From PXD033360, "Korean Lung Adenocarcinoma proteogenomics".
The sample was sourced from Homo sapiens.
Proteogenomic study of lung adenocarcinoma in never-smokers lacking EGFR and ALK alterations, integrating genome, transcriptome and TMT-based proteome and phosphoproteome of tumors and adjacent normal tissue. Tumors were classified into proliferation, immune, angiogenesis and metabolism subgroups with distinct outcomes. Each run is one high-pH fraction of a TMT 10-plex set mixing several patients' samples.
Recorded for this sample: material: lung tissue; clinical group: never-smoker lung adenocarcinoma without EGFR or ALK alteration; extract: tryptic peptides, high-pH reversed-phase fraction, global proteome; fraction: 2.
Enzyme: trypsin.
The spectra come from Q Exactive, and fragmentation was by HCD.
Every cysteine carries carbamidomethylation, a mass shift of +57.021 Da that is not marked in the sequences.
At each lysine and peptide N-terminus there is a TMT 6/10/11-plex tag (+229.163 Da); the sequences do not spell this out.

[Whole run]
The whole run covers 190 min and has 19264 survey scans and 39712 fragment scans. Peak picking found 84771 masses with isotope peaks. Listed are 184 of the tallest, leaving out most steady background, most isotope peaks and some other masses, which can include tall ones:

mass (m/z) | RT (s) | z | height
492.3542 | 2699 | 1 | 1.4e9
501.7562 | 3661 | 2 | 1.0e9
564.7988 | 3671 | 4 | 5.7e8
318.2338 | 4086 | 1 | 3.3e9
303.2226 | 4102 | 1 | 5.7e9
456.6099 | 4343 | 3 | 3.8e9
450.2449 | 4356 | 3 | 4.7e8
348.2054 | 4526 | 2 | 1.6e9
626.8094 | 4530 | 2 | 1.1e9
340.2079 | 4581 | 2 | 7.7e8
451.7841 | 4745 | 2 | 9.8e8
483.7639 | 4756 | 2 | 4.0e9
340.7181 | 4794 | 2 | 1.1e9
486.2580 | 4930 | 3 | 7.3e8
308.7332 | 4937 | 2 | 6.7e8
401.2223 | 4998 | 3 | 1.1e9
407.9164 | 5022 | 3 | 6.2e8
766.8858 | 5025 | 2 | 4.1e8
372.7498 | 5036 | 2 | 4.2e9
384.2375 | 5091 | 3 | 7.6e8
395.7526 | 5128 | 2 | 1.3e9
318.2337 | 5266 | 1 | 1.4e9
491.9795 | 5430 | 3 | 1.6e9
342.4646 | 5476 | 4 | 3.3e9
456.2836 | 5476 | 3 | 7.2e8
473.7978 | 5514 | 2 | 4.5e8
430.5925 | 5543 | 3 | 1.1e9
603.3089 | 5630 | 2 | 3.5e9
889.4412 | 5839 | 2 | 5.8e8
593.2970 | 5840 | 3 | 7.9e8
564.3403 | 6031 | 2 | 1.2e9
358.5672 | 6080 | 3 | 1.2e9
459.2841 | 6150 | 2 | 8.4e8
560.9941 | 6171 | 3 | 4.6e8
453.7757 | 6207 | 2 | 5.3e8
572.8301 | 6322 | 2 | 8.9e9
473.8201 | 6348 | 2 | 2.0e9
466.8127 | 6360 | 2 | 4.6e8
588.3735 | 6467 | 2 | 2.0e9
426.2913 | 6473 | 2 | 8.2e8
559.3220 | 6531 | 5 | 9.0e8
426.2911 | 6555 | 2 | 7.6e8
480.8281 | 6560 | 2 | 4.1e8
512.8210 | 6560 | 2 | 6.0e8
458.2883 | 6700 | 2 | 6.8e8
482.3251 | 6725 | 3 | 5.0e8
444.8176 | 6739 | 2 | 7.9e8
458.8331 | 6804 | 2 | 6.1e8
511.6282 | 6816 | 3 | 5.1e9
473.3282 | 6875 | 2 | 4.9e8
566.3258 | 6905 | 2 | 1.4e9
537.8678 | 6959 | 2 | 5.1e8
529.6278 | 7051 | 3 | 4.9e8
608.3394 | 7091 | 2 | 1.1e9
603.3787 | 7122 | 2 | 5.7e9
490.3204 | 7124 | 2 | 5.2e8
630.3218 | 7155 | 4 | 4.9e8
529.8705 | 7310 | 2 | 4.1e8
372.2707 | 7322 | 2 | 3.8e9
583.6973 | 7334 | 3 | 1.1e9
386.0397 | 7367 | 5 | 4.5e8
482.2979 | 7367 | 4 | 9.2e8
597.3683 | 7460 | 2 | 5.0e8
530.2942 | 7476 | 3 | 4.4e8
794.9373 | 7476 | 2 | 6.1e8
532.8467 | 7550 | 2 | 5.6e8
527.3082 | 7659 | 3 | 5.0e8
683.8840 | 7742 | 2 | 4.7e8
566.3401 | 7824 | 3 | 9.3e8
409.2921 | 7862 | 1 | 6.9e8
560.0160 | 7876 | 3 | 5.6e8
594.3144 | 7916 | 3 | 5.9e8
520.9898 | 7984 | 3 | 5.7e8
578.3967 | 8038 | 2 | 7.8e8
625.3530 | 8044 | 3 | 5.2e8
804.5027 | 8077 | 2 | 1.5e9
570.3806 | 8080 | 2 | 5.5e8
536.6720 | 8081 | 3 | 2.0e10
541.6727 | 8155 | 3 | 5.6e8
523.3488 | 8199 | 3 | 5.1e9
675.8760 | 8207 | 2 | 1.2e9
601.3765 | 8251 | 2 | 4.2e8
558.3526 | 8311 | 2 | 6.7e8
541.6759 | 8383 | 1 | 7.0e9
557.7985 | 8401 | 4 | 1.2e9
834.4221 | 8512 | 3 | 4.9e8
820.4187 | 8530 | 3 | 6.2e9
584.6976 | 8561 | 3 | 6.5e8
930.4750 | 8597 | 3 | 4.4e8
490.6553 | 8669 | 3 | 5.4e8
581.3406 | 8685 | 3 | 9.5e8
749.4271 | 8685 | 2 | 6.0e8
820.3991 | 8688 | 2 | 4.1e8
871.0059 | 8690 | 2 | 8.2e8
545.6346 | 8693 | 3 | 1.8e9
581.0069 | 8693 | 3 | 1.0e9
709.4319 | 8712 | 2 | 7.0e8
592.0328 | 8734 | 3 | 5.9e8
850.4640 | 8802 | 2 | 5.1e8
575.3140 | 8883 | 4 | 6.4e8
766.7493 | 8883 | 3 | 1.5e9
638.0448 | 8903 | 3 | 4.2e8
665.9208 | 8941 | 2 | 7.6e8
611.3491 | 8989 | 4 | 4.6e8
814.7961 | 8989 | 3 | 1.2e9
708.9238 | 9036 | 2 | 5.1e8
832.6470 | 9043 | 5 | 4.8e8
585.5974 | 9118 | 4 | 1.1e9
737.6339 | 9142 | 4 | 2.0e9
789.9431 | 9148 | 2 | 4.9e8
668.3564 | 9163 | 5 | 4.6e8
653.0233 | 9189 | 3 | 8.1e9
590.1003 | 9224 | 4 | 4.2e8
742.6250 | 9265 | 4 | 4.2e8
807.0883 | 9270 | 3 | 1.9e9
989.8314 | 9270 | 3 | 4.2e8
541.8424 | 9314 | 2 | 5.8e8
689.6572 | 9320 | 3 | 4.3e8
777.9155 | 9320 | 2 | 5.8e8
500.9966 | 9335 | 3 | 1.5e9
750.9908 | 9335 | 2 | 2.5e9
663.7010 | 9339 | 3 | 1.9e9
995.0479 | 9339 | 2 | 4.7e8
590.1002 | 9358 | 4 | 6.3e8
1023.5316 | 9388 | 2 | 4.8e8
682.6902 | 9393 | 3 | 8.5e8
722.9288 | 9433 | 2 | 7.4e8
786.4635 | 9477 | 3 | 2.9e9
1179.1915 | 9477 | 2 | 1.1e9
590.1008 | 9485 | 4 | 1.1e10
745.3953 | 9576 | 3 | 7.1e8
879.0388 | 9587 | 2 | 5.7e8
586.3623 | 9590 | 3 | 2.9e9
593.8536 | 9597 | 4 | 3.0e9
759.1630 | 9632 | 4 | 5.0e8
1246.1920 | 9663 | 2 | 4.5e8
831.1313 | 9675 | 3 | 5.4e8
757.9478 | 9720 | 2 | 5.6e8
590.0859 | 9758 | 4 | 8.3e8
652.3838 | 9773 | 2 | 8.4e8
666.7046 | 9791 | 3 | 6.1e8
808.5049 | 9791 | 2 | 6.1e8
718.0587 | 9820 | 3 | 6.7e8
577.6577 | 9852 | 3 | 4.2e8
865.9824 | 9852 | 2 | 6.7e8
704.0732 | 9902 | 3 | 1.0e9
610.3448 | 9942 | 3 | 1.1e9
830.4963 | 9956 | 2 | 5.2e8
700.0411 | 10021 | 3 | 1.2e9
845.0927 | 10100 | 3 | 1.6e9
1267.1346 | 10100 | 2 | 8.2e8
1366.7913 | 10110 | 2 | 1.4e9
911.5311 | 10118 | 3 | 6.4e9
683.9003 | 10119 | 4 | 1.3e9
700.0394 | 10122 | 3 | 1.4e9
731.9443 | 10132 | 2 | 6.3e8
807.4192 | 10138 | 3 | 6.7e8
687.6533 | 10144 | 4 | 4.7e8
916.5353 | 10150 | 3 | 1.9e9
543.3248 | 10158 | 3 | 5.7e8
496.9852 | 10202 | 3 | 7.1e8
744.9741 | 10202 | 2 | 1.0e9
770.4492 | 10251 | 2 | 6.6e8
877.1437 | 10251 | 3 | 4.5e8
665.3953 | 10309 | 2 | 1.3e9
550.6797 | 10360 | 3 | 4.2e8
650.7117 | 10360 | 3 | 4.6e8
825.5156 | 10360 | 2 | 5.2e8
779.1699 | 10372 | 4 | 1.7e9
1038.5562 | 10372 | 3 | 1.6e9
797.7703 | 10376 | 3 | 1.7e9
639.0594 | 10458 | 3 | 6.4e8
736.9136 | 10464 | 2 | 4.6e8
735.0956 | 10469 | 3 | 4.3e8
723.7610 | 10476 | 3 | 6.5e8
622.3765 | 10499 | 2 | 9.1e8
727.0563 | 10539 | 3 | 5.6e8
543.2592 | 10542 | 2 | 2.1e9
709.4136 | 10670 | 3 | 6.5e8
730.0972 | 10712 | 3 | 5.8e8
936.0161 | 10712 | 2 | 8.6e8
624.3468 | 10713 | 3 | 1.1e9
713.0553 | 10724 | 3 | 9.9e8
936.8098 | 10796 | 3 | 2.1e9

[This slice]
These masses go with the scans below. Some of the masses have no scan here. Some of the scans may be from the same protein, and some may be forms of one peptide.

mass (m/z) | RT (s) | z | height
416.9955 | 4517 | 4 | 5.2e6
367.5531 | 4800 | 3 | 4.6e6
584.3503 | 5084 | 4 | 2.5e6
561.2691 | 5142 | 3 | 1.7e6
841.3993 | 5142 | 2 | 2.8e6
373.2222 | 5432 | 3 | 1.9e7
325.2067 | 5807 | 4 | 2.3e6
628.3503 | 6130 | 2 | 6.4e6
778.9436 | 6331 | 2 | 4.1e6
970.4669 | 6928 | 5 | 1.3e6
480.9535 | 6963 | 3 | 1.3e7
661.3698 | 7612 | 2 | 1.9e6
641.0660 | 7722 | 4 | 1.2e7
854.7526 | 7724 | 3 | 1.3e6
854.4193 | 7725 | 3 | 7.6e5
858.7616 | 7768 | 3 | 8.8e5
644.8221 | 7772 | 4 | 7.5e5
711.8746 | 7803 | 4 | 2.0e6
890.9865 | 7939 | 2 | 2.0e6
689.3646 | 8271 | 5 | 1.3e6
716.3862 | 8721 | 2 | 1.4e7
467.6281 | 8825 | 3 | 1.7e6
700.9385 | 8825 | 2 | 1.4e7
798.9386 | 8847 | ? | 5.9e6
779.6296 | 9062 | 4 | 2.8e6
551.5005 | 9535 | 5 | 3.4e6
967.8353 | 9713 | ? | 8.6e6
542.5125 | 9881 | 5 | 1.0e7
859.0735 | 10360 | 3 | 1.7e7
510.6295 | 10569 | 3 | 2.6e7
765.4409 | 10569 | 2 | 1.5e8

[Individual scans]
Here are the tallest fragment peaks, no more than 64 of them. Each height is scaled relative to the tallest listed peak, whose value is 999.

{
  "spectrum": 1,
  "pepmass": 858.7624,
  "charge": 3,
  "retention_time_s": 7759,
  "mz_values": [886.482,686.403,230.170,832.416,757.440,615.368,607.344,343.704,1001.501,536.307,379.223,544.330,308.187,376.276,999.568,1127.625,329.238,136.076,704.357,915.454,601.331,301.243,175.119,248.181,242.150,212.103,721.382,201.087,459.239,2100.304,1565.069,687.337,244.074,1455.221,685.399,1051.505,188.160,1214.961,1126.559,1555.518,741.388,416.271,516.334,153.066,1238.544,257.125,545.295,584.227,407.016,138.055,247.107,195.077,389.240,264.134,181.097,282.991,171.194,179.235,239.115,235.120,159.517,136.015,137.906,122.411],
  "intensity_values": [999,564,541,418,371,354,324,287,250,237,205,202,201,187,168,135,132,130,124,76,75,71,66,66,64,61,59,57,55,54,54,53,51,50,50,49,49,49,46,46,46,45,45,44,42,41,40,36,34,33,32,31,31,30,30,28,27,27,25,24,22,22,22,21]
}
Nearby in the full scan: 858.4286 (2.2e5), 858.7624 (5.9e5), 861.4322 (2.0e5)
Peptide call: VSQAAAELQQYCM[+15.9949]QNACK
Reliability: probable, 90%
Protein: Guanine nucleotide-binding protein G(I)/G(S)/G(O) subunit gamma-10 (GNG10, P50151)
Peaks accounted for:
m/z 886.482: b(7)
m/z 686.403: b(5)
m/z 230.170: whole tag
m/z 832.416: y(5)-NH3
m/z 757.440: b(6)
m/z 615.368: b(4)
m/z 607.344: y(3)
m/z 536.307: y(2)
m/z 544.330: b(3)
m/z 376.276: y(1)
m/z 999.568: b(8)
m/z 1127.625: b(9)
m/z 329.238: b(1)
m/z 136.076: imm Y
m/z 704.357: y(4)-NH3
m/z 301.243: a(1)
m/z 242.150: int LQ
m/z 721.382: y(4)
m/z 201.087: int AE
m/z 416.271: b(2)
m/z 516.334: a(3)
m/z 257.125: int QQ

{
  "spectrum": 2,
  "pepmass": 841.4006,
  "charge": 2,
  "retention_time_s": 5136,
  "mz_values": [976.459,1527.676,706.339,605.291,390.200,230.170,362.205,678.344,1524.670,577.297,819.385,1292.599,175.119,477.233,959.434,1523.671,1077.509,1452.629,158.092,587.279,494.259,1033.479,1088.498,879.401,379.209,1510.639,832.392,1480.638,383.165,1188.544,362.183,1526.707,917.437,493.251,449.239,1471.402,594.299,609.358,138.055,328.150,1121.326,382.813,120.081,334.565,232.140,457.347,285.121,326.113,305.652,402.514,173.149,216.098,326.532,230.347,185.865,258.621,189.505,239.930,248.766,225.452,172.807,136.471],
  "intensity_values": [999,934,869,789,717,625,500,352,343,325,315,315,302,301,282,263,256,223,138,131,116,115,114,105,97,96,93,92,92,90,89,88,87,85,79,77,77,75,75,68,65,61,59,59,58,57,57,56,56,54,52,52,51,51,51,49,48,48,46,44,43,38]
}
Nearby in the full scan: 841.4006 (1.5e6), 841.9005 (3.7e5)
Peptide call: CSQTPGGGNTNFGR
Reliability: secure, 99%
Protein: Collagen alpha-2(V) chain (COL5A2, P05997)
Peaks accounted for:
m/z 976.459: y(10)
m/z 706.339: b(4)
m/z 605.291: b(3)
m/z 390.200: b(1)
m/z 230.170: whole tag
m/z 362.205: a(1)
m/z 678.344: a(4)
m/z 577.297: a(3)
m/z 1292.599: y(13)
m/z 175.119: y(1)
m/z 477.233: b(2)
m/z 959.434: y(10)-NH3
m/z 1077.509: y(11)
m/z 158.092: y(1)-NH3
m/z 587.279: b(3)-H2O
m/z 1088.498: b(9)
m/z 879.401: y(9)
m/z 379.209: y(3)
m/z 832.392: parent-H2O²⁺
m/z 383.165: int PGGGN
m/z 1188.544: y(12)-NH3
m/z 362.183: y(3)-NH3
m/z 917.437: b(7)
m/z 493.251: y(4)
m/z 449.239: a(2)
m/z 594.299: y(5)
m/z 120.081: imm F
m/z 232.140: y(2)
m/z 216.098: int SQ

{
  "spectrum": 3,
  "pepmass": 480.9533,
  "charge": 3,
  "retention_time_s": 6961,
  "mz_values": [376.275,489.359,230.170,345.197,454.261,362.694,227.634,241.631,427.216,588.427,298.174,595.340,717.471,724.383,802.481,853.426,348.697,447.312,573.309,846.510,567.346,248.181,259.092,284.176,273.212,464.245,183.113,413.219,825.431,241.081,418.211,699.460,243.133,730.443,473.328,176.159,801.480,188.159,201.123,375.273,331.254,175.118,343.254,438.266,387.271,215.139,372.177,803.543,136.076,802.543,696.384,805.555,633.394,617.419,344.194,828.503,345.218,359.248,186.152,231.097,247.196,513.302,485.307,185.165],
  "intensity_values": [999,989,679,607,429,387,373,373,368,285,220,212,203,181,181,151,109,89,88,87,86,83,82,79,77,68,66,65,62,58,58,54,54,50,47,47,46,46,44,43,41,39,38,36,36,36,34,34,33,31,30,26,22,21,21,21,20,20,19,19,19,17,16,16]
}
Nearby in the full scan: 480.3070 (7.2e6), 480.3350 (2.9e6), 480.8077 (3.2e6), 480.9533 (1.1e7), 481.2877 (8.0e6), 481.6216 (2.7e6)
Peptide call: DHLEEVLK
Reliability: secure, 99%
Protein: Inositol 1,4,5-trisphosphate-gated calcium channel ITPR3 (ITPR3, Q14573)
Peaks accounted for:
m/z 376.275: y(1)
m/z 489.359: y(2)
m/z 230.170: whole tag
m/z 345.197: b(1)
m/z 454.261: a(2)
m/z 362.694: b(4)²⁺
m/z 241.631: b(2)²⁺
m/z 427.216: b(5)²⁺
m/z 588.427: y(3)
m/z 298.174: b(3)²⁺
m/z 595.340: b(3)
m/z 717.471: y(4)
m/z 724.383: b(4)
m/z 853.426: b(5)
m/z 846.510: y(5)
m/z 567.346: a(3)
m/z 259.092: int EE
m/z 464.245: b(2)-H2O
m/z 825.431: a(5)
m/z 241.081: int EE-H2O
m/z 418.211: b(5)-H2O²⁺
m/z 699.460: y(4)-H2O
m/z 243.133: int LE
m/z 215.139: int LE-CO
m/z 372.177: int LEE
m/z 696.384: a(4)
m/z 828.503: y(5)-H2O
m/z 359.248: y(1)-NH3
m/z 231.097: int EE-CO

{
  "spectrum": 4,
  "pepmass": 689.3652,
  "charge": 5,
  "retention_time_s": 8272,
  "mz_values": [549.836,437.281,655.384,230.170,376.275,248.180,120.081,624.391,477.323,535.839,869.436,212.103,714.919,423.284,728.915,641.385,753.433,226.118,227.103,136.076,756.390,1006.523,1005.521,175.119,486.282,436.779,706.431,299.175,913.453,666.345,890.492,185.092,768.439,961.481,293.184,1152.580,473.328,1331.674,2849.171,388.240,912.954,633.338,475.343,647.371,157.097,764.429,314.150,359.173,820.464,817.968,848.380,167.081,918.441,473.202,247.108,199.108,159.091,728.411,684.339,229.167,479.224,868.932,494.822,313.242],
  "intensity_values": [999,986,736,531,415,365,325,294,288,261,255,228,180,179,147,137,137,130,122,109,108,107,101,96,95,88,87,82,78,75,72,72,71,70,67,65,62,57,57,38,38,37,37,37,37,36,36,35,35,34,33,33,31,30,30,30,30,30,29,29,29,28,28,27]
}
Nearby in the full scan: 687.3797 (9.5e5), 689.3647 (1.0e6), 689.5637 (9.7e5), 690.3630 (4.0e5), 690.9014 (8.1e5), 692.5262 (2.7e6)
Peptide call: ASQKPQPNFPSPEYM[+15.9949]IFDHEFTK at M+1
Reliability: favoured, 65%
Other contenders: ASQKPQPNFP[+15.9949]SPEYMIFDHEFTK at M+1 [outside chance, 10%]; ASQKPQPNFPSP[+15.9949]EYMIFDHEFTK at M+1 [outside chance, 10%]
The peaks do not settle the modification site.
Protein: General vesicular transport factor p115 (USO1, O60763)
Fragments explained for the leading candidate:
m/z 549.836: b(6)²⁺
m/z 437.281: b(4)²⁺
m/z 655.384: b(8)²⁺
m/z 230.170: whole tag
m/z 376.275: y(1)
m/z 120.081: imm F
m/z 624.391: y(3)
m/z 477.323: y(2)
m/z 212.103: int PN
m/z 728.915: b(9)²⁺
m/z 753.433: y(4)
m/z 226.118: int PQ
m/z 227.103: int PE
m/z 136.076: imm Y
m/z 1006.523: y(6) isotope
m/z 1005.521: y(6)
m/z 890.492: y(5)
m/z 185.092: int PS
m/z 768.439: b(10)-H2O²⁺
m/z 1152.580: y(7)
m/z 388.240: b(2)
m/z 633.338: y(8)²⁺
m/z 157.097: int PS-CO
m/z 359.173: int PNF
m/z 167.081: int PS-H2O
m/z 199.108: int PE-CO

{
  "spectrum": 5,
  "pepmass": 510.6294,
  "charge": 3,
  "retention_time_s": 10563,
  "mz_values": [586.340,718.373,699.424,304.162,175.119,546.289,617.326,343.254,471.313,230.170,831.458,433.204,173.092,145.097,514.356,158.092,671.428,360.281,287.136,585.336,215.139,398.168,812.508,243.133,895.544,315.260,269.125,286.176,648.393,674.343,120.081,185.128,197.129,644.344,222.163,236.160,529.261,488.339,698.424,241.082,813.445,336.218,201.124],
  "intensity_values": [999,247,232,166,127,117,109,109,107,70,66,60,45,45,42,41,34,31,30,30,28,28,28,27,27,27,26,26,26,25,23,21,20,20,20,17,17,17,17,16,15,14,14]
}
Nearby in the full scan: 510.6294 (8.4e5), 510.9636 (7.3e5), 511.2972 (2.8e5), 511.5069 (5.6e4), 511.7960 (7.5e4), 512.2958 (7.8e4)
Peptide call: LQDIITALEER
Reliability: secure, 99%
Protein: Inositol 1,4,5-trisphosphate-gated calcium channel ITPR3 (ITPR3, Q14573)
Peaks accounted for:
m/z 586.340: b(3)
m/z 718.373: y(6)
m/z 699.424: b(4)
m/z 304.162: y(2)
m/z 175.119: y(1)
m/z 546.289: y(4)
m/z 617.326: y(5)
m/z 343.254: b(1)
m/z 471.313: b(2)
m/z 230.170: whole tag
m/z 831.458: y(7)
m/z 433.204: y(3)
m/z 173.092: int TA
m/z 145.097: int TA-CO
m/z 158.092: y(1)-NH3
m/z 671.428: a(4)
m/z 287.136: y(2)-NH3
m/z 215.139: int IT
m/z 812.508: b(5)
m/z 243.133: int LE
m/z 895.544: b(6)-H2O
m/z 315.260: a(1)
m/z 286.176: int ITA
m/z 185.128: int AL
m/z 197.129: int IT-H2O
m/z 529.261: y(4)-NH3
m/z 813.445: y(7)-H2O

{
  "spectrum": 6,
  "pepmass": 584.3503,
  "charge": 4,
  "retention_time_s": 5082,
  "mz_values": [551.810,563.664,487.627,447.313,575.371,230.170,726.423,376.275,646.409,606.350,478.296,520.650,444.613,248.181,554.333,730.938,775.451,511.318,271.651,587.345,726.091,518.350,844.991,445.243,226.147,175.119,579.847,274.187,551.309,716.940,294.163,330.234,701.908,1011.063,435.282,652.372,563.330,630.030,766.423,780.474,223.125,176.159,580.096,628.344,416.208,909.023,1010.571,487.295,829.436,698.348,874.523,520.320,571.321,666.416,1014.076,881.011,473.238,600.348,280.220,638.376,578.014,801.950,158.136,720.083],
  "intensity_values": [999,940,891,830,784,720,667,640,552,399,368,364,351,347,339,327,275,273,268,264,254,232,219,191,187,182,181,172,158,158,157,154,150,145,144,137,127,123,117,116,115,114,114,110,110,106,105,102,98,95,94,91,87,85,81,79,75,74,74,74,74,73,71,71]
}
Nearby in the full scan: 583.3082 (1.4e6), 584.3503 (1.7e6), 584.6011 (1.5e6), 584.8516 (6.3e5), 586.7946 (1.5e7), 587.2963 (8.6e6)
Peptide call: KGSGKGEEVEAGAAK
Reliability: secure, 99%
Protein: Inositol 1,4,5-trisphosphate-gated calcium channel ITPR3 (ITPR3, Q14573)
Peaks accounted for:
m/z 563.664: b(10)³⁺
m/z 487.627: b(8)³⁺
m/z 447.313: y(2)
m/z 575.371: y(4)
m/z 230.170: whole tag
m/z 376.275: y(1)
m/z 646.409: y(5)
m/z 606.350: b(12)³⁺
m/z 520.650: b(9)³⁺
m/z 444.613: b(7)³⁺
m/z 730.938: b(8)²⁺
m/z 775.451: y(6)
m/z 587.345: b(11)³⁺
m/z 518.350: y(3)
m/z 844.991: b(10)²⁺
m/z 579.847: parent-H2O⁴⁺
m/z 630.030: b(13)³⁺
m/z 780.474: b(9)²⁺
m/z 580.096: parent-NH3⁴⁺
m/z 909.023: b(12)²⁺
m/z 874.523: y(7)
m/z 666.416: b(7)²⁺

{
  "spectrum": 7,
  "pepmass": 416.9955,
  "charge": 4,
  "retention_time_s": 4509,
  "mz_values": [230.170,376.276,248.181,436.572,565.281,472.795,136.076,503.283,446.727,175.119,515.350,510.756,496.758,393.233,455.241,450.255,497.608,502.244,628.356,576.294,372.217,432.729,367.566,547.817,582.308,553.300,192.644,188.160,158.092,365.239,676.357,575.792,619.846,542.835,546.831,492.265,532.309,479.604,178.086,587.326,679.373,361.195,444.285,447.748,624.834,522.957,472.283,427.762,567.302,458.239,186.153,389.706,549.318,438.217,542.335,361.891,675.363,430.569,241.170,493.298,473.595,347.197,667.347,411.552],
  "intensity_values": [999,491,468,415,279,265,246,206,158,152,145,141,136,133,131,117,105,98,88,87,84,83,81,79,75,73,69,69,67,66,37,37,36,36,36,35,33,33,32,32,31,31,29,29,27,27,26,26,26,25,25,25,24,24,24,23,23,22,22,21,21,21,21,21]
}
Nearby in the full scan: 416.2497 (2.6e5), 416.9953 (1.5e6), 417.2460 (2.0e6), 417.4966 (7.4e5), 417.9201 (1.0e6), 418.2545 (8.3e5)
Peptide call: YGDRGNQLRK
Reliability: secure, 99%
Protein: Inositol 1,4,5-trisphosphate-gated calcium channel ITPR3 (ITPR3, Q14573)
Peaks accounted for:
m/z 230.170: whole tag
m/z 376.276: y(1)
m/z 565.281: b(3)
m/z 472.795: y(6)²⁺
m/z 136.076: imm Y
m/z 446.727: b(6)²⁺
m/z 515.350: y(2)-NH3
m/z 510.756: b(7)²⁺
m/z 393.233: b(1)
m/z 450.255: b(2)
m/z 502.244: b(7)-NH3²⁺
m/z 628.356: y(9)-NH3²⁺
m/z 367.566: y(7)³⁺
m/z 365.239: a(1)
m/z 361.195: b(4)²⁺
m/z 444.285: y(5)²⁺
m/z 567.302: b(8)²⁺
m/z 389.706: b(5)²⁺
m/z 438.217: b(6)-NH3²⁺
m/z 542.335: y(7)-NH3²⁺
m/z 430.569: b(9)³⁺

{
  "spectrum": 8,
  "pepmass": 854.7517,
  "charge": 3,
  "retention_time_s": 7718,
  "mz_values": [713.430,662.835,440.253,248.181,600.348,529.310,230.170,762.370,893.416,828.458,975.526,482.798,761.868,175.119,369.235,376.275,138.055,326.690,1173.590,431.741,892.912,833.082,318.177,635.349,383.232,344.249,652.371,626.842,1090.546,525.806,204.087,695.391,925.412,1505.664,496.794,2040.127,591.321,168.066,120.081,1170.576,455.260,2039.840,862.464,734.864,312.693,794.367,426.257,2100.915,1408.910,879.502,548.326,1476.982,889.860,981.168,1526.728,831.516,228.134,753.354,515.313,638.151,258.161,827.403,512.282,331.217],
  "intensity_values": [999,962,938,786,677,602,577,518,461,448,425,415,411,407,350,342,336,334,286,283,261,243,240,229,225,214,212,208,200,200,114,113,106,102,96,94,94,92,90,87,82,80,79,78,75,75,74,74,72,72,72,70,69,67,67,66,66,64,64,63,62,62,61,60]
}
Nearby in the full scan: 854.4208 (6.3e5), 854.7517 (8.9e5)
Peptide call: REHINLGCDM[+15.9949]DFDIAGPSIR at M+1
Reliability: secure, 99%
Protein: Non-selective voltage-gated ion channel VDAC1 (VDAC1, P21796)
Peaks accounted for:
m/z 713.430: y(7)
m/z 662.835: b(9)²⁺
m/z 440.253: b(5)²⁺
m/z 600.348: y(6)
m/z 529.310: y(5)
m/z 230.170: whole tag
m/z 828.458: y(8)
m/z 975.526: y(9)
m/z 175.119: y(1)
m/z 326.690: b(3)²⁺
m/z 1173.590: y(11)-CH4SO
m/z 431.741: b(5)-NH3²⁺
m/z 833.082: parent-CH4SO³⁺
m/z 318.177: b(3)-NH3²⁺
m/z 635.349: b(3)-NH3
m/z 383.232: b(4)²⁺
m/z 652.371: b(3)
m/z 1090.546: y(10)
m/z 1505.664: y(14)-CH4SO
m/z 496.794: b(6)²⁺
m/z 120.081: imm F
m/z 455.260: y(4)-NH3
m/z 879.502: b(5)
m/z 228.134: y(4)-NH3²⁺
m/z 515.313: b(2)
m/z 258.161: b(2)²⁺
m/z 512.282: y(5)-NH3

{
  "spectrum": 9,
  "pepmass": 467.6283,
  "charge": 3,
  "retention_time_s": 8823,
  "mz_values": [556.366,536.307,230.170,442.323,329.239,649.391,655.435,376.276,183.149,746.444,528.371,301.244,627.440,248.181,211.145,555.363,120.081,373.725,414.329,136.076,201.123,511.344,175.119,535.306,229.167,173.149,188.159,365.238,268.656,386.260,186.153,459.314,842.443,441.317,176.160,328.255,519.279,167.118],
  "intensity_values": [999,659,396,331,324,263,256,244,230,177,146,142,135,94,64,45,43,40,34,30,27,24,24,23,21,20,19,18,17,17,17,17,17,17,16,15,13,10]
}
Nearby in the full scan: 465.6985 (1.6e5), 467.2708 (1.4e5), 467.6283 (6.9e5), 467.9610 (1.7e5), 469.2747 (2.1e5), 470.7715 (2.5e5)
Peptide call: VLNVPLCK
Reliability: secure, 99%
Protein: Folate receptor alpha (FOLR1, P15328)
Peaks accounted for:
m/z 556.366: b(3)
m/z 536.307: y(2)
m/z 230.170: whole tag
m/z 442.323: b(2)
m/z 329.239: b(1)
m/z 649.391: y(3)
m/z 655.435: b(4)
m/z 376.276: y(1)
m/z 183.149: int PL-CO
m/z 746.444: y(4)
m/z 528.371: a(3)
m/z 301.244: a(1)
m/z 627.440: a(4)
m/z 211.145: int PL
m/z 373.725: y(4)²⁺
m/z 414.329: a(2)
m/z 268.656: y(2)²⁺
m/z 519.279: y(2)-NH3

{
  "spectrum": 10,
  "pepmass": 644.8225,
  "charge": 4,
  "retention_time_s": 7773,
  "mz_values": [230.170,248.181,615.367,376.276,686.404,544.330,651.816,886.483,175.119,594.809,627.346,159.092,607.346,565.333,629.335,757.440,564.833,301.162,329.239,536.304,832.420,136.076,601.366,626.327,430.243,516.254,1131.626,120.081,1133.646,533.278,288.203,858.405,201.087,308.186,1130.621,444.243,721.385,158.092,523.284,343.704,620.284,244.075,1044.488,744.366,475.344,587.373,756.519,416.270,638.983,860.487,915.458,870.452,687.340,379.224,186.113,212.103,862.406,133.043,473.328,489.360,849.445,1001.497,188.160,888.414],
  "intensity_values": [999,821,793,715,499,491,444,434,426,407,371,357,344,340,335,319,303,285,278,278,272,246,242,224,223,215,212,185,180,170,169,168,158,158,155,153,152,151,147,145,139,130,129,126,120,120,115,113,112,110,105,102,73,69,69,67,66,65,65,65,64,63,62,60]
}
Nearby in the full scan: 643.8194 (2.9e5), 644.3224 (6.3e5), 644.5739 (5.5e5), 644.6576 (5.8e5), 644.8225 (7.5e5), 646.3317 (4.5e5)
Peptide call: VSQAAAELQQYCM[+15.9949]QNACK at M+2
Reliability: secure, 98%
Protein: Guanine nucleotide-binding protein G(I)/G(S)/G(O) subunit gamma-10 (GNG10, P50151)
Peaks accounted for:
m/z 230.170: whole tag
m/z 615.367: b(4)
m/z 376.276: y(1)
m/z 686.404: b(5)
m/z 544.330: b(3)
m/z 886.483: b(7)
m/z 607.346: y(3)
m/z 757.440: b(6)
m/z 329.239: b(1)
m/z 536.304: y(2)
m/z 832.420: y(5)-NH3
m/z 136.076: imm Y
m/z 721.385: y(4)
m/z 587.373: a(4)
m/z 416.270: b(2)
m/z 133.043: imm C(cam)
m/z 849.445: y(5)

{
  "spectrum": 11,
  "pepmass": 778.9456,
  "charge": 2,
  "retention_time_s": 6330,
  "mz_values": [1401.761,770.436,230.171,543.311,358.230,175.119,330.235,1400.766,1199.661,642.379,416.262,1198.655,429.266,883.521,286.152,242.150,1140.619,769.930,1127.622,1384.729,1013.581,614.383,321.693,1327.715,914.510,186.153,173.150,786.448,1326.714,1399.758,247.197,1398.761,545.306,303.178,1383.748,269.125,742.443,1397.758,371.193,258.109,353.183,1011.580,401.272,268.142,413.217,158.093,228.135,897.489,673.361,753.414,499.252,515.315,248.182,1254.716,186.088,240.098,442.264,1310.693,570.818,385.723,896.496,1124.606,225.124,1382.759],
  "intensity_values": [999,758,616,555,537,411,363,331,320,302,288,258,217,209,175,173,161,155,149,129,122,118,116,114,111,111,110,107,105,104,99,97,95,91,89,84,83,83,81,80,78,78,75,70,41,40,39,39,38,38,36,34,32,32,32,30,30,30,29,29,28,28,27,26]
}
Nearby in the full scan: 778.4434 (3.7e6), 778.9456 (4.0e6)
Peptide call: QANVQIQEIQR at M+1
Reliability: secure, 99%
Protein: LINE-1 retrotransposable element ORF1 protein (L1RE1, Q9UN81)
Peaks accounted for:
m/z 770.436: b(5)
m/z 230.171: whole tag
m/z 543.311: b(3)
m/z 358.230: b(1)
m/z 175.119: y(1)
m/z 330.235: a(1)
m/z 1199.661: y(10) isotope
m/z 642.379: b(4)
m/z 416.262: y(3)
m/z 1198.655: y(10)
m/z 429.266: b(2)
m/z 883.521: b(6)
m/z 286.152: y(2)-NH3
m/z 242.150: int QI
m/z 1140.619: b(8)
m/z 769.930: parent-NH3²⁺
m/z 1127.622: y(9)
m/z 1013.581: y(8)
m/z 614.383: a(4)
m/z 914.510: y(7)
m/z 786.448: y(6)
m/z 545.306: y(4)
m/z 303.178: y(2)
m/z 742.443: a(5)
m/z 371.193: int IQE
m/z 258.109: int QE
m/z 353.183: int IQE-H2O
m/z 1011.580: b(7)
m/z 401.272: a(2)
m/z 413.217: int ANVQ
m/z 158.093: y(1)-NH3
m/z 228.135: int VQ
m/z 897.489: y(7)-NH3
m/z 673.361: y(5)
m/z 753.414: b(5)-NH3
m/z 499.252: int QIQE
m/z 515.315: a(3)
m/z 186.088: int AN
m/z 240.098: int QE-H2O
m/z 896.496: y(7)-H2O

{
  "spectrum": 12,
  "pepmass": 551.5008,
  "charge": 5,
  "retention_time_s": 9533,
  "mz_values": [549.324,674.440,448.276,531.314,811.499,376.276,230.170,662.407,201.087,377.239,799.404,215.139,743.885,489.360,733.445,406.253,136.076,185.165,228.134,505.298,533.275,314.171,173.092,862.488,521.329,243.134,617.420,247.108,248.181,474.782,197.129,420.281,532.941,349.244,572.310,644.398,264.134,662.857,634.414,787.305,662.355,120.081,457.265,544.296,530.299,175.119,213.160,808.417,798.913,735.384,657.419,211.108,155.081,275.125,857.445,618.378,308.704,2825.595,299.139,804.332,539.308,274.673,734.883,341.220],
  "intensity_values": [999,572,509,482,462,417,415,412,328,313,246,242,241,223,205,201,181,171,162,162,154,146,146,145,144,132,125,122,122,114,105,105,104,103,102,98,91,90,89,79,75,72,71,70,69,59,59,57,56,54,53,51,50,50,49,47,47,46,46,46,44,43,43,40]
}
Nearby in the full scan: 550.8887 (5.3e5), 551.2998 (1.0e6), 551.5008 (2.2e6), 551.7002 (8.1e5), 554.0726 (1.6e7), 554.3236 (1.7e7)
Peptide call: FATLAELVQYYM[+15.9949]EHHGQLK at M+1
Reliability: probable, 90%
Protein: Tyrosine-protein phosphatase non-receptor type 11 (PTPN11, Q06124)
Peaks accounted for:
m/z 549.324: b(3)
m/z 674.440: y(4)
m/z 448.276: b(2)
m/z 531.314: b(3)-H2O
m/z 811.499: y(5)
m/z 376.276: y(1)
m/z 230.170: whole tag
m/z 662.407: b(4)
m/z 201.087: int AE
m/z 377.239: b(1)
m/z 215.139: int TL
m/z 489.360: y(2)
m/z 733.445: b(5)
m/z 406.253: y(5)²⁺
m/z 136.076: imm Y
m/z 185.165: int LV-CO
m/z 228.134: int VQ
m/z 314.171: int LAE
m/z 173.092: int AT
m/z 862.488: b(6)
m/z 521.329: a(3)
m/z 243.134: int EL
m/z 617.420: y(3)
m/z 474.782: y(6)²⁺
m/z 197.129: int TL-H2O
m/z 420.281: a(2)
m/z 349.244: a(1)
m/z 644.398: b(4)-H2O
m/z 634.414: a(4)
m/z 120.081: imm F
m/z 530.299: y(7)-H2O²⁺
m/z 213.160: int LV
m/z 735.384: y(16)³⁺
m/z 657.419: y(4)-NH3
m/z 155.081: int AT-H2O
m/z 275.125: int HH
m/z 539.308: y(7)²⁺
m/z 341.220: int LVQ

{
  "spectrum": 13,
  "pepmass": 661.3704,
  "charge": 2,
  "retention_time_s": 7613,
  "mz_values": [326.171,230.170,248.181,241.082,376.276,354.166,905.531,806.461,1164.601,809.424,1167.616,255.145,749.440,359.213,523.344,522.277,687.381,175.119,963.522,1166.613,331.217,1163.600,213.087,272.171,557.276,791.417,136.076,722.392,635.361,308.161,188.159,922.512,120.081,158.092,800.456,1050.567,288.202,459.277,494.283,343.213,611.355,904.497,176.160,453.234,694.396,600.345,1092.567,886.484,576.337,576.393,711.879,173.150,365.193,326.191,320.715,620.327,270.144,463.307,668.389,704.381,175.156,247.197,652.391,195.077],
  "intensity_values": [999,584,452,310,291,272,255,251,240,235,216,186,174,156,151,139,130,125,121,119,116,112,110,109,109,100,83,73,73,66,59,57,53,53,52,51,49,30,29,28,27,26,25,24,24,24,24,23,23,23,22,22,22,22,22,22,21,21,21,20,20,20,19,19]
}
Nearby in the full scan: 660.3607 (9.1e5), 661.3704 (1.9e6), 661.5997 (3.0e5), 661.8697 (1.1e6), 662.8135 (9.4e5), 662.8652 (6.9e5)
Peptide call: EYLSSLQPR
Reliability: secure, 99%
Protein: THO complex subunit 5 (THOC5, Q13769)
Peaks accounted for:
m/z 230.170: whole tag
m/z 809.424: b(5)
m/z 255.145: y(2)-NH3
m/z 359.213: b(1)
m/z 522.277: b(2)
m/z 687.381: y(6)
m/z 175.119: y(1)
m/z 963.522: y(8)
m/z 331.217: a(1)
m/z 272.171: y(2)
m/z 791.417: b(5)-H2O
m/z 136.076: imm Y
m/z 722.392: b(4)
m/z 635.361: b(3)
m/z 922.512: b(6)
m/z 158.092: y(1)-NH3
m/z 800.456: y(7)
m/z 1050.567: b(7)
m/z 494.283: a(2)
m/z 904.497: b(6)-H2O
m/z 694.396: a(4)
m/z 600.345: y(5)
m/z 704.381: b(4)-H2O

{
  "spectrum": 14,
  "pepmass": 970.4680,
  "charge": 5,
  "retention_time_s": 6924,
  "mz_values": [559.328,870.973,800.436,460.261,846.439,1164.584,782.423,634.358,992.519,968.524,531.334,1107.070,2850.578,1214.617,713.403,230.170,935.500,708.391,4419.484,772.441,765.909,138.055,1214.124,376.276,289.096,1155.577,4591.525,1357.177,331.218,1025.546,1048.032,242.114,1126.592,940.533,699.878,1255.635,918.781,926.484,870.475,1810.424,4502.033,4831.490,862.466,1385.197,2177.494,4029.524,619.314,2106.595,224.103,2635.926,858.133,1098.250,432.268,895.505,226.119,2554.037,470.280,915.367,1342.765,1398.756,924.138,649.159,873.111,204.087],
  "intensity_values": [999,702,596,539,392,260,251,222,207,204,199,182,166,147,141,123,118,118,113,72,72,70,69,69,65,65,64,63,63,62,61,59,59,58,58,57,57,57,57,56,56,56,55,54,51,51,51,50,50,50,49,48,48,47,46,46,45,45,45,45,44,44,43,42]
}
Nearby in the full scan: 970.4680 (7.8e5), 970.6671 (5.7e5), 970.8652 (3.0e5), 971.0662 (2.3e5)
Peptide call: TEVPGSPAGTEGNCQEATGPSTVDTQNEPLDM[+15.9949]KEPDEEK
Reliability: probable, 90%
Protein: Leucine-rich repeat flightless-interacting protein 1 (LRRFIP1, Q32MZ4)
Peaks accounted for:
m/z 559.328: b(3)
m/z 800.436: b(6)
m/z 460.261: b(2)
m/z 846.439: y(5)
m/z 782.423: b(6)-H2O
m/z 634.358: y(3)
m/z 968.524: b(8)
m/z 531.334: a(3)
m/z 713.403: b(5)
m/z 230.170: whole tag
m/z 772.441: a(6)
m/z 376.276: y(1)
m/z 289.096: int CQ
m/z 331.218: b(1)
m/z 1025.546: b(9)
m/z 242.114: int PGS
m/z 1126.592: b(10)
m/z 940.533: a(8)
m/z 1255.635: b(11)
m/z 224.103: int PGS-H2O
m/z 432.268: a(2)
m/z 226.119: int PAG

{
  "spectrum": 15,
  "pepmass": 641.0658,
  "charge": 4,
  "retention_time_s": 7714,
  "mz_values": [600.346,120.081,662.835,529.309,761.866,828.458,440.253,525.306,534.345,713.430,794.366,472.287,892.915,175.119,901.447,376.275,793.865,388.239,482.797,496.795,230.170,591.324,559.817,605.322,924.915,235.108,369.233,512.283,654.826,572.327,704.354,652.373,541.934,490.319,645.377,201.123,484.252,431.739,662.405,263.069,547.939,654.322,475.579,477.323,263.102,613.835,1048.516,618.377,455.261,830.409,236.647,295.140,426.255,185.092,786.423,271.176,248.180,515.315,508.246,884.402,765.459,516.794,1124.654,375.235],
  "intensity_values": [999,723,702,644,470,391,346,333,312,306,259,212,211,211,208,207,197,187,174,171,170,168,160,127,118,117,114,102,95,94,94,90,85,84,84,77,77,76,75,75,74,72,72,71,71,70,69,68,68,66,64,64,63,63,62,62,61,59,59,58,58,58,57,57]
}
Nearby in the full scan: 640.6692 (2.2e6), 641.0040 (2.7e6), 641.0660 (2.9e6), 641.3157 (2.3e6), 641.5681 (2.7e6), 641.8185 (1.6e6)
Peptide call: REHINLGCDM[+15.9949]DFDIAGPSIR
Reliability: secure, 99%
Protein: Non-selective voltage-gated ion channel VDAC1 (VDAC1, P21796)
Peaks accounted for:
m/z 600.346: y(6)
m/z 120.081: imm F
m/z 662.835: b(9)²⁺
m/z 529.309: y(5)
m/z 828.458: y(8)
m/z 440.253: b(5)²⁺
m/z 525.306: b(7)²⁺
m/z 713.430: y(7)
m/z 794.366: b(11)²⁺ isotope
m/z 472.287: y(4)
m/z 175.119: y(1)
m/z 793.865: b(11)²⁺
m/z 496.795: b(6)²⁺
m/z 230.170: whole tag
m/z 605.322: b(8)²⁺
m/z 924.915: b(13)²⁺
m/z 235.108: int DF-CO
m/z 512.283: y(5)-NH3
m/z 654.826: b(9)-NH3²⁺ isotope
m/z 652.373: b(3)
m/z 201.123: int SI
m/z 431.739: b(5)-NH3²⁺
m/z 263.069: int DM[+15.9949]
m/z 654.322: b(9)-NH3²⁺
m/z 263.102: int DF
m/z 455.261: y(4)-NH3
m/z 236.647: y(4)²⁺
m/z 185.092: int PS
m/z 271.176: y(2)-NH3
m/z 515.315: b(2)
m/z 765.459: b(4)
m/z 516.794: b(7)-NH3²⁺
m/z 375.235: y(3)

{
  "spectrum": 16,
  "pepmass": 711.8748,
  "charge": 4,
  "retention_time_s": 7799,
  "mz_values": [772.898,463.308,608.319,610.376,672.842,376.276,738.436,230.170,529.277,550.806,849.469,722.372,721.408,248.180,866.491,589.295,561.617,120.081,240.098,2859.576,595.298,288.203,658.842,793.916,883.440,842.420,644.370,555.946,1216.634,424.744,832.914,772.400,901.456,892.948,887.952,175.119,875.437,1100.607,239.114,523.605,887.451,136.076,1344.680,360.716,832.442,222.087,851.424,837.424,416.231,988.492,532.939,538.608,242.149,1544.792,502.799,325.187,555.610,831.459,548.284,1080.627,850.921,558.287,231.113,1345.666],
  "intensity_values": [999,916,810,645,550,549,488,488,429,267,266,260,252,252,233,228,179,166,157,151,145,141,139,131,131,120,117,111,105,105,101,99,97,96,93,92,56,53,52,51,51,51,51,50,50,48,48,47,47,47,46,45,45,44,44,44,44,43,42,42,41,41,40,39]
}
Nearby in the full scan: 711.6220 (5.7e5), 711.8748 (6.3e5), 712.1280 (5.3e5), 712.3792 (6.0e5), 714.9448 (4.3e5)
Peptide call: QRFPLGGDDEVM[+15.9949]SSTLQQFSK
Reliability: probable, 90%
Protein: DCC-interacting protein 13-alpha (APPL1, Q9UKG1)
Peaks accounted for:
m/z 463.308: y(2)
m/z 608.319: b(9)²⁺
m/z 610.376: y(3)
m/z 672.842: b(10)²⁺
m/z 376.276: y(1)
m/z 738.436: y(4)
m/z 230.170: whole tag
m/z 550.806: b(8)²⁺
m/z 849.469: y(5)-NH3
m/z 722.372: b(11)²⁺
m/z 721.408: y(4)-NH3
m/z 866.491: y(5)
m/z 120.081: imm F
m/z 644.370: b(3)-NH3
m/z 424.744: y(5)-H2O²⁺
m/z 1100.607: b(8)
m/z 1344.680: b(10)
m/z 360.716: y(4)-H2O²⁺
m/z 242.149: int LQ
m/z 325.187: int PLGG
m/z 1080.627: y(7)

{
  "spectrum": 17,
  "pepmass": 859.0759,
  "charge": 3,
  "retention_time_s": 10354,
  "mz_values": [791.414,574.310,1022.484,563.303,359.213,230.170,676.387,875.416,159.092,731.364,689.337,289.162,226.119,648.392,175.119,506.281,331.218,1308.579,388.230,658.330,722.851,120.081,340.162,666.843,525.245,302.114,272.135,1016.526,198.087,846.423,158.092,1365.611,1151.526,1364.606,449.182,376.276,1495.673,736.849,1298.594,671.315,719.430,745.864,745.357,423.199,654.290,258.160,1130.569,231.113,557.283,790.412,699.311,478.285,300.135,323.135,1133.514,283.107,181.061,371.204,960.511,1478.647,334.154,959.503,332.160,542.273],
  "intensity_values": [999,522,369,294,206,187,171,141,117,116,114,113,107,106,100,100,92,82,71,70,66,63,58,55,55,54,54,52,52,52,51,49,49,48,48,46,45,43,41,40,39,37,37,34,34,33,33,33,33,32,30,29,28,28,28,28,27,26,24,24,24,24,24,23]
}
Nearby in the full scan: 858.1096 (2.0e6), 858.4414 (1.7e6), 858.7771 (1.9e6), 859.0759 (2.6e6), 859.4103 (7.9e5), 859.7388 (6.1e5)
Peptide call: EFGIDPQNM[+15.9949]FEFWDWVGGR
Reliability: probable, 90%
Protein: Glucose-6-phosphate isomerase (GPI, P06744)
Peaks accounted for:
m/z 791.414: b(5)
m/z 574.310: y(5)
m/z 1022.484: y(8)
m/z 563.303: b(3)
m/z 359.213: b(1)
m/z 230.170: whole tag
m/z 676.387: b(4)
m/z 875.416: y(7)
m/z 159.092: imm W
m/z 689.337: y(6)
m/z 289.162: y(3)
m/z 226.119: int PQ
m/z 648.392: a(4)
m/z 175.119: y(1)
m/z 506.281: b(2)
m/z 331.218: a(1)
m/z 388.230: y(4)
m/z 120.081: imm F
m/z 340.162: int PQN
m/z 302.114: int WD
m/z 272.135: y(3)-NH3
m/z 1016.526: b(7)
m/z 158.092: y(1)-NH3
m/z 1151.526: y(9)
m/z 449.182: int FWD
m/z 1495.673: y(12)-CH4SO
m/z 1298.594: y(10)
m/z 1130.569: b(8)
m/z 557.283: y(5)-NH3
m/z 478.285: a(2)
m/z 1133.514: y(9)-H2O
m/z 371.204: y(4)-NH3
m/z 334.154: int FW

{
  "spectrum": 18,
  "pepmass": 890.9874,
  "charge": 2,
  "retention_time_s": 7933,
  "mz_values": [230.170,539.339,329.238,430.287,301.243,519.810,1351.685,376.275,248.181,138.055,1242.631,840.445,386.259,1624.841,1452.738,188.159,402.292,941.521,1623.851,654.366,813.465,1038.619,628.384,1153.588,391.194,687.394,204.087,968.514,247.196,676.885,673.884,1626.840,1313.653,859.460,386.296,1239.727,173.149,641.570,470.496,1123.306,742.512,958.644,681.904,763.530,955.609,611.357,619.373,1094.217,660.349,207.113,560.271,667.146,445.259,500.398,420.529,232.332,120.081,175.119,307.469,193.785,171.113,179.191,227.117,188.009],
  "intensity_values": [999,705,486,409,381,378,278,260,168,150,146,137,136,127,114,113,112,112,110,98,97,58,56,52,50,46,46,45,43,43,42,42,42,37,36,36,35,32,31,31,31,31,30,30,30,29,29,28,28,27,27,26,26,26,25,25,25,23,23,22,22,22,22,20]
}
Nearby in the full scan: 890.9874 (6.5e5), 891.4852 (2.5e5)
Peptide call: VTPTANQWDYK
Reliability: secure, 99%
Protein: Inositol 1,4,5-trisphosphate-gated calcium channel ITPR3 (ITPR3, Q14573)
Peaks accounted for:
m/z 230.170: whole tag
m/z 539.339: y(2)
m/z 329.238: b(1)
m/z 430.287: b(2)
m/z 301.243: a(1)
m/z 1351.685: y(9)
m/z 376.275: y(1)
m/z 1242.631: b(9)
m/z 840.445: y(4)
m/z 1452.738: y(10)
m/z 402.292: a(2)
m/z 941.521: b(7)
m/z 654.366: y(3)
m/z 813.465: b(6)
m/z 628.384: b(4)
m/z 1153.588: y(7)

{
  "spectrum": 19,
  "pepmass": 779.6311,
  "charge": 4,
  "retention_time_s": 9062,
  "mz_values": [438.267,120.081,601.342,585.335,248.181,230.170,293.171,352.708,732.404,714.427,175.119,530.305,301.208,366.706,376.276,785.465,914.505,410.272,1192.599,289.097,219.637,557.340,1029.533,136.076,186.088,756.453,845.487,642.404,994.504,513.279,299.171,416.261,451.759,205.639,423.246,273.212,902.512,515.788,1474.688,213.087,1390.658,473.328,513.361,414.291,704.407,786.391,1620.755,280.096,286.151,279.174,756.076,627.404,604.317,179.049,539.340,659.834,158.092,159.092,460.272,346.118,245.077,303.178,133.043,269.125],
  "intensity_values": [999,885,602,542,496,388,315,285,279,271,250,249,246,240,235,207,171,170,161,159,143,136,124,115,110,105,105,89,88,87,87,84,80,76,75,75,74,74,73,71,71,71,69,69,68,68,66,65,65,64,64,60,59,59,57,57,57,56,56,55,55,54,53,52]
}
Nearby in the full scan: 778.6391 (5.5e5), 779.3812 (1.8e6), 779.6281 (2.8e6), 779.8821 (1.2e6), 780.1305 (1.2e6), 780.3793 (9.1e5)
Peptide call: AHFFLGQCQLEM[+15.9949]ESYDEAIANLQR
Reliability: probable, 90%
Protein: E3 ubiquitin-protein ligase CHIP (STUB1, Q9UNE7)
Peaks accounted for:
m/z 438.267: b(2)
m/z 120.081: imm F
m/z 601.342: y(5)
m/z 585.335: b(3)
m/z 230.170: whole tag
m/z 293.171: b(3)²⁺
m/z 732.404: b(4)
m/z 714.427: y(6)
m/z 175.119: y(1)
m/z 530.305: y(4)
m/z 301.208: b(1)
m/z 366.706: b(4)²⁺
m/z 785.465: y(7)
m/z 914.505: y(8)
m/z 410.272: a(2)
m/z 1192.599: y(10)
m/z 289.097: int QC
m/z 219.637: b(2)²⁺
m/z 557.340: a(3)
m/z 1029.533: y(9)
m/z 136.076: imm Y
m/z 186.088: int GQ
m/z 845.487: b(5)
m/z 513.279: y(4)-NH3
m/z 299.171: int LGQ
m/z 416.261: y(3)
m/z 451.759: b(6)²⁺
m/z 423.246: b(5)²⁺
m/z 273.212: a(1)
m/z 902.512: b(6)
m/z 515.788: b(7)²⁺
m/z 1390.658: y(12)-H2O
m/z 704.407: a(4)
m/z 1620.755: y(14)-CH4SO
m/z 286.151: y(2)-NH3
m/z 659.834: b(9)²⁺
m/z 158.092: y(1)-NH3
m/z 346.118: int GQC
m/z 245.077: int DE
m/z 303.178: y(2)
m/z 133.043: imm C(cam)

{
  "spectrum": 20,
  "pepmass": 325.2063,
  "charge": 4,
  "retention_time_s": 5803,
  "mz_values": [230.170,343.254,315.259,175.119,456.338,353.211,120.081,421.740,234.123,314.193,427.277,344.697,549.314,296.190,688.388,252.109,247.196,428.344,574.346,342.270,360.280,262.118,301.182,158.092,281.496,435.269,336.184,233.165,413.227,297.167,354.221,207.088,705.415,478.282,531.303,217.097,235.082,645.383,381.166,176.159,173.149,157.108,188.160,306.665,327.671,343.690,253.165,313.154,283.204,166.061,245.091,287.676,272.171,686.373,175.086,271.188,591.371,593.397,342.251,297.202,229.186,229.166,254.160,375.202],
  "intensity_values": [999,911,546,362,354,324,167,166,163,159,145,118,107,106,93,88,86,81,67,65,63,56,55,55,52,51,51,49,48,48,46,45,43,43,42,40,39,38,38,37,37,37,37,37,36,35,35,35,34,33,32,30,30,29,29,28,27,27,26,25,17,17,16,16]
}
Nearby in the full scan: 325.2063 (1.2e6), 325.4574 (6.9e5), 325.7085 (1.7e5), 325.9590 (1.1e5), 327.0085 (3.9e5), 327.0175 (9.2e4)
Peptide call: IIHNFIRR
Reliability: secure, 99%
Protein: LanC-like protein 2 (LANCL2, Q9NS86)
Peaks accounted for:
m/z 230.170: whole tag
m/z 343.254: b(1)
m/z 315.259: a(1)
m/z 175.119: y(1)
m/z 456.338: b(2)
m/z 353.211: y(5)²⁺
m/z 120.081: imm F
m/z 421.740: y(6)²⁺
m/z 234.123: int NF-CO
m/z 314.193: y(2)-NH3
m/z 427.277: y(3)-NH3
m/z 344.697: y(5)-NH3²⁺
m/z 296.190: y(4)²⁺
m/z 688.388: y(5)-NH3
m/z 252.109: int HN
m/z 428.344: a(2)
m/z 574.346: y(4)-NH3
m/z 262.118: int NF
m/z 158.092: y(1)-NH3
m/z 281.496: y(6)³⁺
m/z 413.227: y(6)-NH3²⁺
m/z 354.221: b(4)²⁺
m/z 705.415: y(5)
m/z 478.282: y(7)²⁺
m/z 531.303: int NFIR
m/z 157.108: y(1)-H2O
m/z 287.676: y(4)-NH3²⁺
m/z 591.371: y(4)
m/z 593.397: b(3)
m/z 297.202: b(3)²⁺
m/z 375.202: int NFI

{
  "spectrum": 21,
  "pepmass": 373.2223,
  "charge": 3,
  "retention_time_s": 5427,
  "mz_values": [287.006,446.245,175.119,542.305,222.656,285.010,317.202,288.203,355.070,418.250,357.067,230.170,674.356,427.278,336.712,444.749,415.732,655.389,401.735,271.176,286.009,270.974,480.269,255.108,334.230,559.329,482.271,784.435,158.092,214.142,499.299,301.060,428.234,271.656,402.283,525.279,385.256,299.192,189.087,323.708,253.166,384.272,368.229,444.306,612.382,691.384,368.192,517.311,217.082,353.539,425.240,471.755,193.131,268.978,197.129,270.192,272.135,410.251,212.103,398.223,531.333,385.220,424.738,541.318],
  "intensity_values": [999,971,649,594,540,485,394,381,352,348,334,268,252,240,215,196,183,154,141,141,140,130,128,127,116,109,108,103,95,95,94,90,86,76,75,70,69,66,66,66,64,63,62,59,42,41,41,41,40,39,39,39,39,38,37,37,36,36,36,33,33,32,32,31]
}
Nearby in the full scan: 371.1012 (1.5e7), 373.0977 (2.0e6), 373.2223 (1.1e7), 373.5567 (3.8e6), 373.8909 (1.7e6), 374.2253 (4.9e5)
Peptide call: SELDRLR
Reliability: secure, 99%
Protein: Inositol 1,4,5-trisphosphate-gated calcium channel ITPR3 (ITPR3, Q14573)
Peaks accounted for:
m/z 446.245: b(2)
m/z 175.119: y(1)
m/z 542.305: y(4)-NH3
m/z 222.656: y(3)²⁺
m/z 317.202: b(1)
m/z 288.203: y(2)
m/z 418.250: a(2)
m/z 230.170: whole tag
m/z 674.356: b(4)
m/z 427.278: y(3)-NH3
m/z 336.712: y(5)²⁺
m/z 415.732: b(5)²⁺
m/z 655.389: y(5)-NH3
m/z 271.176: y(2)-NH3
m/z 559.329: b(3)
m/z 784.435: y(6)-NH3
m/z 158.092: y(1)-NH3
m/z 214.142: y(3)-NH3²⁺
m/z 428.234: b(2)-H2O
m/z 271.656: y(4)-NH3²⁺
m/z 444.306: y(3)
m/z 270.192: y(2)-H2O
m/z 272.135: int DR
m/z 531.333: a(3)
m/z 385.220: int LDR
m/z 541.318: b(3)-H2O

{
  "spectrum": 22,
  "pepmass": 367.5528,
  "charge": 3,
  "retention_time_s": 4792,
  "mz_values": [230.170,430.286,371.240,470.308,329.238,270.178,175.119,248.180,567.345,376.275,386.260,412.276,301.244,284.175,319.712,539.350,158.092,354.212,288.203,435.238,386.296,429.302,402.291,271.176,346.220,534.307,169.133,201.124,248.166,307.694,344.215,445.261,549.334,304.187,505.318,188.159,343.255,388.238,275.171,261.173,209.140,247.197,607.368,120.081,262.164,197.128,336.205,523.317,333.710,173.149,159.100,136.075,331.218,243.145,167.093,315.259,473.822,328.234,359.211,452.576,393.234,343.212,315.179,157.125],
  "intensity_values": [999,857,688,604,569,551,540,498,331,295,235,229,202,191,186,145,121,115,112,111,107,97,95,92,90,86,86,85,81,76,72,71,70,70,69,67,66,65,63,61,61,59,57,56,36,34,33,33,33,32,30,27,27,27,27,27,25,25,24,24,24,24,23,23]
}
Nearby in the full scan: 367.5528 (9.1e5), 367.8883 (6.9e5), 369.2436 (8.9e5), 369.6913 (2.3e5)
Peptide call: VTHVM[+15.9949]IR
Reliability: secure, 99%
Protein: Tyrosine-protein phosphatase non-receptor type 11 (PTPN11, Q06124)
Peaks accounted for:
m/z 230.170: whole tag
m/z 430.286: b(2)
m/z 371.240: y(3)-CH4SO
m/z 470.308: y(4)-CH4SO
m/z 329.238: b(1)
m/z 175.119: y(1)
m/z 567.345: b(3)
m/z 412.276: b(2)-H2O
m/z 301.244: a(1)
m/z 284.175: b(3)²⁺
m/z 539.350: a(3)
m/z 158.092: y(1)-NH3
m/z 288.203: y(2)
m/z 435.238: y(3)
m/z 402.291: a(2)
m/z 271.176: y(2)-NH3
m/z 346.220: parent-CH4SO³⁺
m/z 534.307: y(4)
m/z 549.334: b(3)-H2O
m/z 275.171: b(3)-H2O²⁺
m/z 607.368: y(5)-CH4SO
m/z 333.710: b(4)²⁺

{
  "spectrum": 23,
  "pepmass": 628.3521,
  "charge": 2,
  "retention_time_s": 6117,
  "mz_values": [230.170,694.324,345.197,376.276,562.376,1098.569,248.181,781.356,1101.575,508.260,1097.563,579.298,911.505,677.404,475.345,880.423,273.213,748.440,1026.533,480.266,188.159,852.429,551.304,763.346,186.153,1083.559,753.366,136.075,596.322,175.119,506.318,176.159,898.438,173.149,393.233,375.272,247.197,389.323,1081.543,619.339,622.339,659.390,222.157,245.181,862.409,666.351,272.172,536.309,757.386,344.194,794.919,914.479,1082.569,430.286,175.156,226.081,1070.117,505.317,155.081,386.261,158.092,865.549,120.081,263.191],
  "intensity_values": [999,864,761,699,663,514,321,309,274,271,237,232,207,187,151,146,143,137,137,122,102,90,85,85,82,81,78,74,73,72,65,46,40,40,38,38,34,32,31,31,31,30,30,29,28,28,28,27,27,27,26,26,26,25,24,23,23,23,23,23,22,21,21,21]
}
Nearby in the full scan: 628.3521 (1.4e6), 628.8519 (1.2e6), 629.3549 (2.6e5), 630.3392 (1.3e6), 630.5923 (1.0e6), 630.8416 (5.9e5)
Peptide call: AYDDSVK
Reliability: probable, 85%
Protein: HMG domain-containing protein 4 (HMGXB4, Q9UGU5)
Peaks accounted for:
m/z 230.170: whole tag
m/z 694.324: b(4)
m/z 376.276: y(1)
m/z 562.376: y(3)
m/z 781.356: b(5)
m/z 579.298: b(3)
m/z 677.404: y(4)
m/z 475.345: y(2)
m/z 880.423: b(6)
m/z 273.213: a(1)
m/z 852.429: a(6)
m/z 551.304: a(3)
m/z 763.346: b(5)-H2O
m/z 753.366: a(5)
m/z 136.075: imm Y
m/z 619.339: parent-H2O²⁺
m/z 659.390: y(4)-H2O
m/z 862.409: b(6)-H2O

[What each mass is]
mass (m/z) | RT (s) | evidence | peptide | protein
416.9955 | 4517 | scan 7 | YGDRGNQLRK | ITPR3
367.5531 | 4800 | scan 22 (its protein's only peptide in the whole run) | VTHVM[+15.9949]IR | PTPN11 (rests on one peptide)
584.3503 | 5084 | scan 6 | KGSGKGEEVEAGAAK | ITPR3
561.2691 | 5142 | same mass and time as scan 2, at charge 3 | CSQTPGGGNTNFGR | COL5A2
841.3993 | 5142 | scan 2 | CSQTPGGGNTNFGR | COL5A2
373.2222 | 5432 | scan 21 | SELDRLR | ITPR3
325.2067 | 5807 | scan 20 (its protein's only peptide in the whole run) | IIHNFIRR | LANCL2 (rests on one peptide)
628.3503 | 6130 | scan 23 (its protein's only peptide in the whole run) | AYDDSVK | HMGXB4 (rests on one peptide)
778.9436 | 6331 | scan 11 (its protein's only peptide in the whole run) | QANVQIQEIQR at M+1 | L1RE1 (rests on one peptide)
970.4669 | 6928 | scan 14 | TEVPGSPAGTEGNCQEATGPSTVDTQNEPLDM[+15.9949]KEPDEEK | LRRFIP1
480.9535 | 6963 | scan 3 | DHLEEVLK | ITPR3
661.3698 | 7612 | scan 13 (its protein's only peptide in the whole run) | EYLSSLQPR | THOC5 (rests on one peptide)
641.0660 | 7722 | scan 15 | REHINLGCDM[+15.9949]DFDIAGPSIR | VDAC1
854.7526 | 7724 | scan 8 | REHINLGCDM[+15.9949]DFDIAGPSIR at M+1 | VDAC1
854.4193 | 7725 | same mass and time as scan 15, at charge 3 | REHINLGCDM[+15.9949]DFDIAGPSIR | VDAC1
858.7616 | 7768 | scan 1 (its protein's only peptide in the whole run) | VSQAAAELQQYCM[+15.9949]QNACK | GNG10 (rests on one peptide)
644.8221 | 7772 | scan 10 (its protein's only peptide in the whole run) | VSQAAAELQQYCM[+15.9949]QNACK at M+2 | GNG10 (rests on one peptide)
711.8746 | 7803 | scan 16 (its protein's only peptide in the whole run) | QRFPLGGDDEVM[+15.9949]SSTLQQFSK | APPL1 (rests on one peptide)
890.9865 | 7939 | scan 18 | VTPTANQWDYK | ITPR3
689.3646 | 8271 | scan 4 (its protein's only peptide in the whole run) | ASQKPQPNFPSPEYM[+15.9949]IFDHEFTK at M+1 (site uncertain) | USO1 (rests on one peptide)
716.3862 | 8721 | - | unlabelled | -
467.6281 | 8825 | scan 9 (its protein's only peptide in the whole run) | VLNVPLCK | FOLR1 (rests on one peptide)
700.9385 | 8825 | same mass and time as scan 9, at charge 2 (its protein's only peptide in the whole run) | VLNVPLCK | FOLR1 (rests on one peptide)
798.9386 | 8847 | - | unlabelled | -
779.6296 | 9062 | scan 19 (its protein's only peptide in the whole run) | AHFFLGQCQLEM[+15.9949]ESYDEAIANLQR | STUB1 (rests on one peptide)
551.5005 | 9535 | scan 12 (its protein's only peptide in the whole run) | FATLAELVQYYM[+15.9949]EHHGQLK at M+1 | PTPN11 (rests on one peptide)
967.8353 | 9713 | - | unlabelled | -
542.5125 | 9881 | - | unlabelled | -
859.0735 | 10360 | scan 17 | EFGIDPQNM[+15.9949]FEFWDWVGGR | GPI
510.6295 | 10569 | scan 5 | LQDIITALEER | ITPR3
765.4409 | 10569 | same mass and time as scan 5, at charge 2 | LQDIITALEER | ITPR3

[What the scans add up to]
- Scans 3, 5, 6, 7, 18 and 21: 6 peptides of Inositol 1,4,5-trisphosphate-gated calcium channel ITPR3 (ITPR3, Q14573). These scans cover residues 229-236, 1112-1118, 1131-1145, 1579-1589, 1595-1605 and 1679-1688 of its 2671 residues.
- Scans 12 and 22: 2 peptides of Tyrosine-protein phosphatase non-receptor type 11 (PTPN11, Q06124). These scans cover residues 71-89 and 167-173 of its 593 residues.